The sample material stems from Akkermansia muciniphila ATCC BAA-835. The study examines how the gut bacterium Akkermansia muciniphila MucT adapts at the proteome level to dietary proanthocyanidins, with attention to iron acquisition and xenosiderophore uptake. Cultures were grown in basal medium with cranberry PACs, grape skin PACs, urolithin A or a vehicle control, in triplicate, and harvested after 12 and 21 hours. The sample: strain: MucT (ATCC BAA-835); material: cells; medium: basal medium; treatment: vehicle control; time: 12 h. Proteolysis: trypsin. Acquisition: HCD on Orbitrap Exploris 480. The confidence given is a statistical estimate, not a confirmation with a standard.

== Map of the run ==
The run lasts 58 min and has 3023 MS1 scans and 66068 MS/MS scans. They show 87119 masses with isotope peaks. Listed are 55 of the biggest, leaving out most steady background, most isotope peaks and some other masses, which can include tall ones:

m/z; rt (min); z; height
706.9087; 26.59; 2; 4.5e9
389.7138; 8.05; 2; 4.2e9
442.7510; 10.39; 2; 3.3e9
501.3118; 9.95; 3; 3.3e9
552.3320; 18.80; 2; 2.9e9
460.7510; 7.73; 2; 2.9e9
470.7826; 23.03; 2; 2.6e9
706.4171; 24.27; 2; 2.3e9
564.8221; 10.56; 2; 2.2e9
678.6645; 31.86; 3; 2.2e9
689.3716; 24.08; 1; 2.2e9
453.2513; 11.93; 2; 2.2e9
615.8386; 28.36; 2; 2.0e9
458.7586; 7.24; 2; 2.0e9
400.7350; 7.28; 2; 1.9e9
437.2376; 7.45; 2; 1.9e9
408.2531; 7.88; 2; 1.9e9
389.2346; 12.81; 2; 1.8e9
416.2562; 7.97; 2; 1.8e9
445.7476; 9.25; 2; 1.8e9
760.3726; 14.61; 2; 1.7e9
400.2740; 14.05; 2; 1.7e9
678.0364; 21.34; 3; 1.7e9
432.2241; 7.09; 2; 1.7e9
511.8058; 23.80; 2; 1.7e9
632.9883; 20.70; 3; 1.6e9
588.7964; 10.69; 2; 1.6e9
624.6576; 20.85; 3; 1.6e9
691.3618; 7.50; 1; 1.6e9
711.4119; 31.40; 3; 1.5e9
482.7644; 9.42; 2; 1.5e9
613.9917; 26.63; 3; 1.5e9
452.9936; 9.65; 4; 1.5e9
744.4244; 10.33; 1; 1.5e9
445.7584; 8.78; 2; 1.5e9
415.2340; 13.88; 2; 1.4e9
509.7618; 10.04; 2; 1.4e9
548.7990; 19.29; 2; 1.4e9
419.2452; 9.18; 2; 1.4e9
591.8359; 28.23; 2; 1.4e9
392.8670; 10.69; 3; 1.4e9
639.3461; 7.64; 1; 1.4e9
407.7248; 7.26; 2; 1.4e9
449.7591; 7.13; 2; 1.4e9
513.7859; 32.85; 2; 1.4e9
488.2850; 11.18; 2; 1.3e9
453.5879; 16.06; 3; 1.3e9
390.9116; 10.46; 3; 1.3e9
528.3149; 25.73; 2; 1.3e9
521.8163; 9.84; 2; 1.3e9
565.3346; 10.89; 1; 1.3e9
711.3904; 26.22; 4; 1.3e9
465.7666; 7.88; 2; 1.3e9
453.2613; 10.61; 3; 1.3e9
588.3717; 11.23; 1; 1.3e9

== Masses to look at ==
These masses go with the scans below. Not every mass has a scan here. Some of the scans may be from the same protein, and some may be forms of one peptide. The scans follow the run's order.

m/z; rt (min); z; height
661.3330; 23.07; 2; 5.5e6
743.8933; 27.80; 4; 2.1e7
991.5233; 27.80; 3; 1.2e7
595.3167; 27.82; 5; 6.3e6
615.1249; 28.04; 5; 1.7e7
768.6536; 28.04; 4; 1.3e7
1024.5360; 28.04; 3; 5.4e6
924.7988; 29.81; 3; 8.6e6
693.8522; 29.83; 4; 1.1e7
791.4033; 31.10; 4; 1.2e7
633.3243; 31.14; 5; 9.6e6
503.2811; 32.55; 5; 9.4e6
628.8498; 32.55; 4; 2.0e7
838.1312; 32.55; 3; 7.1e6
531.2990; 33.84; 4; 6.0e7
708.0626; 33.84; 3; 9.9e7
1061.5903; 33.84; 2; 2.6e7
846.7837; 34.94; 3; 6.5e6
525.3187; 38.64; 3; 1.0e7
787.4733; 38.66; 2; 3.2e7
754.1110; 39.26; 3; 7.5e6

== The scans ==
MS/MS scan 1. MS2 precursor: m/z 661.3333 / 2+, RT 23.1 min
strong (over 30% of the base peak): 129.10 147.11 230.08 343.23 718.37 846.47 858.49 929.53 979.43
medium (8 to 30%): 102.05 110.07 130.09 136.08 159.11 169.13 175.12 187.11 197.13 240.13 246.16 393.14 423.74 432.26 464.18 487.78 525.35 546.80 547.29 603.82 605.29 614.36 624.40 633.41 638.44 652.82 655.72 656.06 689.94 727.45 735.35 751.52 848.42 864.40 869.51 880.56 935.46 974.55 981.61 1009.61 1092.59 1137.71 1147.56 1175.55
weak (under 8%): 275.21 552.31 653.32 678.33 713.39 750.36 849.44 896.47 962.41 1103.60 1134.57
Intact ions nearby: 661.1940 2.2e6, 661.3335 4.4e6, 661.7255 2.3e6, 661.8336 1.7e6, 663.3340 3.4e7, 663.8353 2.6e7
Sequence: DNYAMLRDPVK, probability 99%
Explained peaks: {"129.10": "y1-H2O", "979.43": "b8", "343.23": "y3", "230.08": "b2", "147.11": "y1", "929.53": "y8", "858.49": "y7", "136.08": "imm Y", "1175.55": "b10", "393.14": "b3", "130.09": "y1-NH3", "727.45": "y6", "1147.56": "a10", "1092.59": "y9", "864.40": "b7", "603.82": "y10^2+", "546.80": "y9^2+", "614.36": "y5", "464.18": "b4", "169.13": "internal PV-CO", "652.82": "precursor-NH3^2+", "197.13": "internal PV", "962.41": "b8-NH3"}
Another precursor seems to contribute: ARVVVLLEEKKLTEEAR [z=3] - y1 175.12, y2 246.16, b5 525.35, y5 605.29, b6 638.44, y6 718.37, b7 751.52, y7 846.47, b8 880.56, b9 1009.61, y9 1103.60, b10 1137.71

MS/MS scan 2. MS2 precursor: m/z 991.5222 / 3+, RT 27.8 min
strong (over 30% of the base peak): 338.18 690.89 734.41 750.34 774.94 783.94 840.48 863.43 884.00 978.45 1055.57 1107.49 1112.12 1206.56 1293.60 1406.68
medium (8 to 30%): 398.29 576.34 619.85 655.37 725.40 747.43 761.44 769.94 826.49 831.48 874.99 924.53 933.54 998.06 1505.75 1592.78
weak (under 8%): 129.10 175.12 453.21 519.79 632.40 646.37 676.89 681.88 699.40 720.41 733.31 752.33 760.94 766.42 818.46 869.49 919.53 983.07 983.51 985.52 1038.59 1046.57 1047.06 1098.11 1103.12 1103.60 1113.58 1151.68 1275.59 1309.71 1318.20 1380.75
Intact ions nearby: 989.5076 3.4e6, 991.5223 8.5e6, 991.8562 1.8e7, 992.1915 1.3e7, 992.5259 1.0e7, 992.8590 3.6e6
Sequence: KLRPHDKYLSAASVISVEDIPAEDYR, probability 99%
Explained peaks: {"750.34": "y6", "783.94": "b14^2+", "1293.60": "y11", "840.48": "b15^2+", "1107.49": "y9", "1406.68": "y12", "774.94": "b14-H2O^2+", "734.41": "b13^2+", "338.18": "y2", "690.89": "b12^2+", "863.43": "y7", "978.45": "y8", "1206.56": "y10", "1112.12": "b20^2+", "1055.57": "b19^2+", "884.00": "b16^2+", "933.54": "b17^2+", "747.43": "b6", "924.53": "b17-H2O^2+", "874.99": "b16-H2O^2+", "725.40": "b13-H2O^2+", "655.37": "b11^2+", "998.06": "b18^2+", "398.29": "b3", "576.34": "b9^2+", "831.48": "b15-H2O^2+", "619.85": "b10^2+", "1592.78": "y14", "1505.75": "y13", "1318.20": "b24^2+", "1151.68": "b9", "632.40": "b5", "1103.60": "b20-NH3^2+", "453.21": "y3", "681.88": "b12-H2O^2+", "1113.58": "y20^2+", "175.12": "y1", "1038.59": "b8", "1047.06": "b19-NH3^2+", "985.52": "precursor-H2O^3+", "1275.59": "y11-H2O", "733.31": "y6-NH3", "646.37": "b11-H2O^2+", "519.79": "b8^2+"}

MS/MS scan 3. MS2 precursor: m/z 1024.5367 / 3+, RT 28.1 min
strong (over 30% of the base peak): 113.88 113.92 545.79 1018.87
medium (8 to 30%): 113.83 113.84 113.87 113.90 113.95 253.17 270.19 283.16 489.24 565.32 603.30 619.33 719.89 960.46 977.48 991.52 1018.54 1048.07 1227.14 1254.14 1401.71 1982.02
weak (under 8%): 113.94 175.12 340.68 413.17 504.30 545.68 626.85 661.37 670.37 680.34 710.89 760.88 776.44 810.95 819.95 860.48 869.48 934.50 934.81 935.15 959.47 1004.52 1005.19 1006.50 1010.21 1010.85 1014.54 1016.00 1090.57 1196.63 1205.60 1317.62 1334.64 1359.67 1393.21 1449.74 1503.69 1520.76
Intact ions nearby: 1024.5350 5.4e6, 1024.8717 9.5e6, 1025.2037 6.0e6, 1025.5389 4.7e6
Sequence: LRPHDKYLSAASVISVEDIPAEDYRAR, probability 99%
Explained peaks: {"545.79": "y9^2+", "1018.87": "precursor-NH3^3+", "489.24": "y8^2+", "619.33": "b5", "1227.14": "y22^2+", "565.32": "y4", "283.16": "y4^2+", "1401.71": "y25^2+", "977.48": "y8", "253.17": "b2-NH3", "991.52": "b18^2+", "1018.54": "precursor-H2O^3+", "270.19": "b2", "960.46": "y8-NH3", "603.30": "y10^2+", "1254.14": "b23^2+", "1048.07": "b19^2+", "719.89": "b13^2+", "1982.02": "b18", "670.37": "b12^2+", "776.44": "b14^2+", "710.89": "b13-H2O^2+", "175.12": "y1", "1090.57": "y9", "935.15": "y25^3+ M+1", "340.68": "y5^2+", "810.95": "b15-H2O^2+", "680.34": "y5", "1334.64": "y11", "819.95": "b15^2+", "504.30": "b4", "959.47": "y8-H2O", "1016.00": "y19-H2O^2+", "1205.60": "y10", "661.37": "b12-H2O^2+", "860.48": "b16-H2O^2+", "760.88": "y13^2+", "1503.69": "y13-NH3", "413.17": "internal PAED", "1317.62": "y11-NH3", "869.48": "b16^2+", "934.81": "y25^3+", "1196.63": "b22^2+", "626.85": "b11^2+", "1520.76": "y13", "1393.21": "y25-NH3^2+"}

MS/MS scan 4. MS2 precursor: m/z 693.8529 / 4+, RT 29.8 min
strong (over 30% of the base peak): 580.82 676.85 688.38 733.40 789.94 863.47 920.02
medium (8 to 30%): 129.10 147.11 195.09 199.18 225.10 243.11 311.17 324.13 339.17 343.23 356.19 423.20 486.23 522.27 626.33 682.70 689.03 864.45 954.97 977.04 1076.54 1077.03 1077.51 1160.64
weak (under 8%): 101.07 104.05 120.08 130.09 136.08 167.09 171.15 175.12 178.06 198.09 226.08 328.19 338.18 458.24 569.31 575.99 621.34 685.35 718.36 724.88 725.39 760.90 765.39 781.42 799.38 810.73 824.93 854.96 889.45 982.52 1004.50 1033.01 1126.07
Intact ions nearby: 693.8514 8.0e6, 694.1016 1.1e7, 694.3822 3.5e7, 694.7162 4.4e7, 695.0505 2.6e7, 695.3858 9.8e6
Sequence: GHEVVVSGVMEQAKDNYAMLRDPVK, probability 99%
Explained peaks: {"195.09": "b2", "343.23": "y3", "324.13": "b3", "954.97": "y16^2+", "1076.54": "y19^2+", "147.11": "y1", "311.17": "b6^2+", "423.20": "b4", "864.45": "b9", "129.10": "y1-H2O", "522.27": "b5", "810.73": "b22^3+", "725.39": "y12^2+", "889.45": "y15^2+", "1126.07": "y20^2+", "621.34": "b6", "765.39": "b8", "760.90": "y13^2+", "167.09": "a2", "130.09": "y1-NH3", "101.07": "imm Q", "104.05": "imm M", "824.93": "y14^2+", "136.08": "imm Y", "1004.50": "y17^2+", "1033.01": "y18^2+", "328.19": "internal EVV"}

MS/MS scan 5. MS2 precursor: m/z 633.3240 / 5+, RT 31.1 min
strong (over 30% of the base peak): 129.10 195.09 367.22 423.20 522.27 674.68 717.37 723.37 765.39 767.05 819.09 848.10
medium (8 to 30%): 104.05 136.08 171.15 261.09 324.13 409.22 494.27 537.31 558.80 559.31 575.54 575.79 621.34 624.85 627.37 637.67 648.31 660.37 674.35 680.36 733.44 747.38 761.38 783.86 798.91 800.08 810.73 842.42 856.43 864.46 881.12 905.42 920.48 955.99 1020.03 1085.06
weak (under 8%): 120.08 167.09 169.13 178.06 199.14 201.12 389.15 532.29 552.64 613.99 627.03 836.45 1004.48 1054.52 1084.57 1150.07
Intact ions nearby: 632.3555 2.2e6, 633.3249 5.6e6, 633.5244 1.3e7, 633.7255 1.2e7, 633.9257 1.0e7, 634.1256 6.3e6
Relative to scan 4, the neutral mass is about 390.20 Da heavier. Recurring here: scan 4's b2, b3, b4, b5, b6, b8, b9 and b22^3+. Moved by the same mass, divided by the ion's charge: that scan's y1 to 537.31 (y4 here), y3 to 733.44 (y6 here), y12^2+ to 920.48 (y15^2+ here), y13^2+ to 955.99 (y16^2+ here), y14^2+ to 1020.03 (y17^2+ here).
Sequence: GHEVVVSGVMEQAKDNYAMLRDPVKSFR, probability 99%
Explained peaks: {"767.05": "y19^3+", "848.10": "y22^3+", "522.27": "b5", "367.22": "y6^2+", "723.37": "y18^3+", "819.09": "y21^3+", "423.20": "b4", "195.09": "b2", "765.39": "b8", "717.37": "b14-H2O^2+", "324.13": "b3", "621.34": "b6", "537.31": "y4", "104.05": "imm M", "955.99": "y16^2+", "881.12": "y23^3+", "660.37": "y11^2+", "624.85": "y10^2+", "856.43": "y14^2+", "864.46": "b9", "747.38": "b8-H2O", "733.44": "y6", "680.36": "y17^3+", "136.08": "imm Y", "920.48": "y15^2+", "409.22": "y3", "637.67": "y16^3+", "1020.03": "y17^2+", "810.73": "b22^3+", "800.08": "y20^3+", "171.15": "internal VV-CO", "494.27": "y8-NH3^2+", "261.09": "internal ME", "389.15": "internal MEQ", "199.14": "internal VV", "613.99": "y15^3+", "120.08": "imm F", "167.09": "a2", "1150.07": "y19^2+"}

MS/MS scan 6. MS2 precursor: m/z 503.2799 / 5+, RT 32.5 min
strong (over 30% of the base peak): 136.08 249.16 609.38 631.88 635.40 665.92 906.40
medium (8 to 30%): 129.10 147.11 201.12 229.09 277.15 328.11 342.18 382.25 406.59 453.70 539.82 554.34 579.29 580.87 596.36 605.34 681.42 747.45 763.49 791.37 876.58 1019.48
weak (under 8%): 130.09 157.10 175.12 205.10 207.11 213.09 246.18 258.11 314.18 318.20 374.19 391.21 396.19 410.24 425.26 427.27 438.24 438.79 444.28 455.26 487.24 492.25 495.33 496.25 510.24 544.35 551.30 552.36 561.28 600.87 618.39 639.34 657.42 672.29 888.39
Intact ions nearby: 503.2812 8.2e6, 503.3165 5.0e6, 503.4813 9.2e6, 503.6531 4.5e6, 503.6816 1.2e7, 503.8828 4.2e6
Sequence: SFRTSPDDIYLGGNLIKPLHLR, probability 99%
Explained peaks: {"609.38": "y11^2+", "136.08": "imm Y", "906.40": "b8", "635.40": "y5", "665.92": "y12^2+", "249.16": "internal IY-CO", "763.49": "y6", "579.29": "b5", "1019.48": "b9", "453.70": "b8^2+", "342.18": "internal LGGN", "876.58": "y7", "747.45": "y13^2+", "406.59": "y11^3+", "580.87": "y10^2+", "328.11": "internal PDD", "382.25": "y6^2+", "791.37": "b7", "229.09": "internal GGN", "277.15": "internal IY", "444.28": "y12^3+", "207.11": "a2", "213.09": "internal PD", "495.33": "y8^2+", "175.12": "y1", "600.87": "y11-NH3^2+", "318.20": "y5^2+", "551.30": "a5", "438.79": "y7^2+", "425.26": "y3", "396.19": "b7^2+", "391.21": "b3", "561.28": "b5-H2O", "492.25": "b4", "510.24": "b9^2+"}

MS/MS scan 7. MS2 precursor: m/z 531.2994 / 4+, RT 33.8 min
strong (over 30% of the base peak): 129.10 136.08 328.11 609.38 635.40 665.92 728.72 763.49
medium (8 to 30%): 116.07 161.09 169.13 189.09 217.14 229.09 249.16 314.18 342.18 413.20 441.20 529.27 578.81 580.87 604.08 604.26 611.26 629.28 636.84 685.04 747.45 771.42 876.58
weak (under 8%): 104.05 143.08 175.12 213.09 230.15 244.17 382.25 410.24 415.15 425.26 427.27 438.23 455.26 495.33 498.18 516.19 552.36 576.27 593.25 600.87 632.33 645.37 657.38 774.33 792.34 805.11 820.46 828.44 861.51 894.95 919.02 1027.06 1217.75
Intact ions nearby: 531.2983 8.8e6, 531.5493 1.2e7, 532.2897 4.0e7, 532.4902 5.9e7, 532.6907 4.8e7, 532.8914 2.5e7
Against scan 6, the neutral mass is about 390.19 Da lighter. The peaks in common include that scan's y6, y6^2+, y7, y8^2+, y10^2+, y11^2+, y12^2+ and y13^2+. Moved by the same mass: scan 6's b8 to 516.19 (b5 here), b9 to 629.28 (b6 here).
Sequence: TSPDDIYLGGNLIKPLHLR, probability 99%
Explained peaks: {"609.38": "y11^2+", "136.08": "imm Y", "635.40": "y5", "665.92": "y12^2+", "763.49": "y6", "328.11": "internal PDD", "161.09": "a2", "747.45": "y13^2+", "876.58": "y7", "342.18": "internal LGGN", "189.09": "b2", "441.20": "internal PDDI", "629.28": "b6", "580.87": "y10^2+", "604.26": "internal PDDIY", "229.09": "internal GGN", "611.26": "b6-H2O", "175.12": "y1", "600.87": "y11-NH3^2+", "516.19": "b5", "792.34": "b7", "382.25": "y6^2+", "774.33": "b7-H2O", "861.51": "y15^2+", "498.18": "b5-H2O", "919.02": "y16^2+", "213.09": "internal PD", "495.33": "y8^2+", "552.36": "y9^2+", "415.15": "internal SPDD", "1217.75": "y11", "425.26": "y3", "645.37": "y17^3+"}

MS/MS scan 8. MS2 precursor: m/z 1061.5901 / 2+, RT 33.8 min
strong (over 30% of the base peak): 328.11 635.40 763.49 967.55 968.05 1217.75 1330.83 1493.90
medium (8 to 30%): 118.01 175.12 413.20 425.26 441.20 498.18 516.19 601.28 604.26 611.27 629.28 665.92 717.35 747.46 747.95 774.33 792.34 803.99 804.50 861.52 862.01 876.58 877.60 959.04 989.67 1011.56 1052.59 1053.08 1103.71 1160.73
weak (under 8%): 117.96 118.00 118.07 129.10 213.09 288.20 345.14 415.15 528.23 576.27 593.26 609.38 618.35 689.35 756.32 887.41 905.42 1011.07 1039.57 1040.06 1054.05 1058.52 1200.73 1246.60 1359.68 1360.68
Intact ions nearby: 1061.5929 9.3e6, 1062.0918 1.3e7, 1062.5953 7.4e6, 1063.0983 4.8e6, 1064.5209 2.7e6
The same neutral mass as scan 7, at another charge and at about the same time. The peaks in common include that scan's y5, y6, y7, y11, y11^2+, y12^2+, y13^2+ and y15^2+.
Sequence: TSPDDIYLGGNLIKPLHLR, probability 99%
Explained peaks: {"635.40": "y5", "1217.75": "y11", "968.05": "y17^2+ M+1", "967.55": "y17^2+", "1330.83": "y12", "763.49": "y6", "1493.90": "y13", "328.11": "internal PDD", "1053.08": "precursor-NH3^2+", "1160.73": "y10", "876.58": "y7", "804.50": "y14^2+ M+1", "747.46": "y13^2+", "441.20": "internal PDDI", "629.28": "b6", "175.12": "y1", "803.99": "y14^2+", "611.27": "b6-H2O", "792.34": "b7", "774.33": "b7-H2O", "604.26": "internal PDDIY", "516.19": "b5", "425.26": "y3", "861.52": "y15^2+", "1052.59": "precursor-H2O^2+", "498.18": "b5-H2O", "989.67": "y8", "1011.56": "y18^2+ M+1", "959.04": "y17-NH3^2+", "665.92": "y12^2+", "1103.71": "y9", "717.35": "internal PDDIYL", "601.28": "a6", "288.20": "y2", "905.42": "b8", "887.41": "b8-H2O", "1246.60": "b12", "1200.73": "y11-NH3", "415.15": "internal SPDD", "609.38": "y11^2+", "213.09": "internal PD", "1011.07": "y18^2+", "1360.68": "b13 M+1", "1359.68": "b13"}

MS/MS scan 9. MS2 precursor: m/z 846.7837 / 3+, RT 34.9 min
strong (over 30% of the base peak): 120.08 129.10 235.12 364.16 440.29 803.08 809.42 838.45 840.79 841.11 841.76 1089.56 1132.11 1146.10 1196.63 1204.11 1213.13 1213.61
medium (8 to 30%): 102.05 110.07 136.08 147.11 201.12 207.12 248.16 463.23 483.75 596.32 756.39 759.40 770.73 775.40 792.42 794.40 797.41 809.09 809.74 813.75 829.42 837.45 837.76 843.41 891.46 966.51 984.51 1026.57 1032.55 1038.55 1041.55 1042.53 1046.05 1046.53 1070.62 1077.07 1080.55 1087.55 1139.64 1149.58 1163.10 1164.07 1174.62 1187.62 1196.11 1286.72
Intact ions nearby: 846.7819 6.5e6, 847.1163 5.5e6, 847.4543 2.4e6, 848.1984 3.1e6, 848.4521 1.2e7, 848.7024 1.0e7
Sequence: RPLNDLQEMAEGLPIRN[Deamidated]AASLTK, probability 30%; RPLNDLQ[Deamidated]EMAEGLPIRNAASLTK, probability 5%
Explained peaks for the first candidate: {"129.10": "y1-H2O", "841.11": "precursor-NH3^3+", "840.79": "precursor-H2O^3+", "1196.63": "b22^2+", "1146.10": "b21^2+", "1089.56": "b20^2+", "147.11": "y1", "837.45": "b7", "1046.05": "b19^2+", "1187.62": "b22-H2O^2+", "248.16": "y2", "966.51": "b8", "1080.55": "b20-H2O^2+", "102.05": "imm E", "596.32": "b5", "483.75": "b8^2+"}

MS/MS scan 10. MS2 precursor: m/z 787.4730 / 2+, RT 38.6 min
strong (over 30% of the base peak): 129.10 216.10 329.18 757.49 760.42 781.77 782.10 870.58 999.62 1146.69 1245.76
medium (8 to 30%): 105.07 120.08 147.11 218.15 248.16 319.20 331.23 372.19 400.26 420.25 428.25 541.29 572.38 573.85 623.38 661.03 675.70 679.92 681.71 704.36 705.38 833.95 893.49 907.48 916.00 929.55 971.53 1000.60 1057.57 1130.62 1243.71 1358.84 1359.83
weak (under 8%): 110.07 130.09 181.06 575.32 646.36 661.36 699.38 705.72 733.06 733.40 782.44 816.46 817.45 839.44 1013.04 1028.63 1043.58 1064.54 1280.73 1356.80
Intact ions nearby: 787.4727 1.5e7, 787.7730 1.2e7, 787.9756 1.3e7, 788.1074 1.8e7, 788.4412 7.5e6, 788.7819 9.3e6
Sequence: SQLVFELGKQLLAK, probability 99%
Explained peaks: {"216.10": "b2", "1146.69": "y10", "329.18": "b3", "1245.76": "y11", "757.49": "y7", "999.62": "y9", "129.10": "y1-H2O", "870.58": "y8", "679.92": "y12^2+", "428.25": "b4", "1358.84": "y12", "147.11": "y1", "218.15": "y2", "623.38": "y11^2+", "573.85": "y10^2+", "120.08": "imm F", "331.23": "y3", "1243.71": "b11", "1130.62": "b10", "704.36": "b6", "572.38": "y5", "400.26": "a4", "130.09": "y1-NH3", "575.32": "b5", "817.45": "b7", "1356.80": "b12"}

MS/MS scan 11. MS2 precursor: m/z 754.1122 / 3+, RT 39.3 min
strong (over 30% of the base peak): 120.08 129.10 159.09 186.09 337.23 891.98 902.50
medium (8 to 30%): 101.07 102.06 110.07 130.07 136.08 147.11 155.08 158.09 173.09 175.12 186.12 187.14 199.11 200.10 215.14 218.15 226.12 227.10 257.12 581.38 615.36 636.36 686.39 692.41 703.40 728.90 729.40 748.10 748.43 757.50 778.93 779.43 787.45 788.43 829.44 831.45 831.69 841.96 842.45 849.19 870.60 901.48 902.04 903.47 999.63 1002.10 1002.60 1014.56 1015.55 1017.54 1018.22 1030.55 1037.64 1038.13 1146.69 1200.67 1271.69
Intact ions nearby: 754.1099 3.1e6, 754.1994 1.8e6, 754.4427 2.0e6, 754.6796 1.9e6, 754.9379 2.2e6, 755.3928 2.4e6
Sequence: NAASLTKSQLVFELGKQLLAK selected as M+1, probability 99%
Explained peaks: {"129.10": "y1-H2O", "120.08": "imm F", "186.09": "b2", "158.09": "a2", "1146.69": "y10", "1002.60": "y18^2+ M+1", "757.50": "y7", "686.39": "b7", "1015.55": "b10 M+1", "257.12": "b3", "902.04": "y16^2+", "1014.56": "b10", "1002.10": "y18^2+", "102.06": "imm E", "101.07": "imm Q", "147.11": "y1", "999.63": "y9", "901.48": "b9", "218.15": "y2", "748.10": "precursor-NH3^3+"}

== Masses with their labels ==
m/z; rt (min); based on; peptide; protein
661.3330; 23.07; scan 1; DNYAMLRDPVK; rho
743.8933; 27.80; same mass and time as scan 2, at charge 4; KLRPHDKYLSAASVISVEDIPAEDYR; rho
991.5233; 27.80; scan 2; KLRPHDKYLSAASVISVEDIPAEDYR; rho
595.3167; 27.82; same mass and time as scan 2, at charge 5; KLRPHDKYLSAASVISVEDIPAEDYR; rho
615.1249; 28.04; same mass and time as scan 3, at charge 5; LRPHDKYLSAASVISVEDIPAEDYRAR; rho
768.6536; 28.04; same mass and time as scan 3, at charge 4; LRPHDKYLSAASVISVEDIPAEDYRAR; rho
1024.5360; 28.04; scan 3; LRPHDKYLSAASVISVEDIPAEDYRAR; rho
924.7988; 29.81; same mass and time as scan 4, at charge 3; GHEVVVSGVMEQAKDNYAMLRDPVK; rho
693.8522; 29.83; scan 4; GHEVVVSGVMEQAKDNYAMLRDPVK; rho
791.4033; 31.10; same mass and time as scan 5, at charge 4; GHEVVVSGVMEQAKDNYAMLRDPVKSFR; rho
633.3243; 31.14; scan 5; GHEVVVSGVMEQAKDNYAMLRDPVKSFR; rho
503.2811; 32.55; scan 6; SFRTSPDDIYLGGNLIKPLHLR; rho
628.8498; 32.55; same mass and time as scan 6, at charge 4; SFRTSPDDIYLGGNLIKPLHLR; rho
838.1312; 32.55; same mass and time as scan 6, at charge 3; SFRTSPDDIYLGGNLIKPLHLR; rho
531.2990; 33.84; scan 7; TSPDDIYLGGNLIKPLHLR; rho
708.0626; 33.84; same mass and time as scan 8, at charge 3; TSPDDIYLGGNLIKPLHLR; rho
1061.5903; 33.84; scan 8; TSPDDIYLGGNLIKPLHLR; rho
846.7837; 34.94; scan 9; RPLNDLQEMAEGLPIRN[Deamidated]AASLTK (only a guess); rho, if the peptide is right
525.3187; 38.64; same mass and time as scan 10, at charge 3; SQLVFELGKQLLAK; rho
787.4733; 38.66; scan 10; SQLVFELGKQLLAK; rho
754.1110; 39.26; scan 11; NAASLTKSQLVFELGKQLLAK selected as M+1; rho

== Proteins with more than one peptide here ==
- Scans 1, 2, 3, 4, 5, 6, 7, 8, 10 and 11: 9 peptides of Transcription termination factor Rho (rho, B2UR37). These scans cover residues 84-151 and 162-189 of its 474 residues. Scan 9 may belong here too.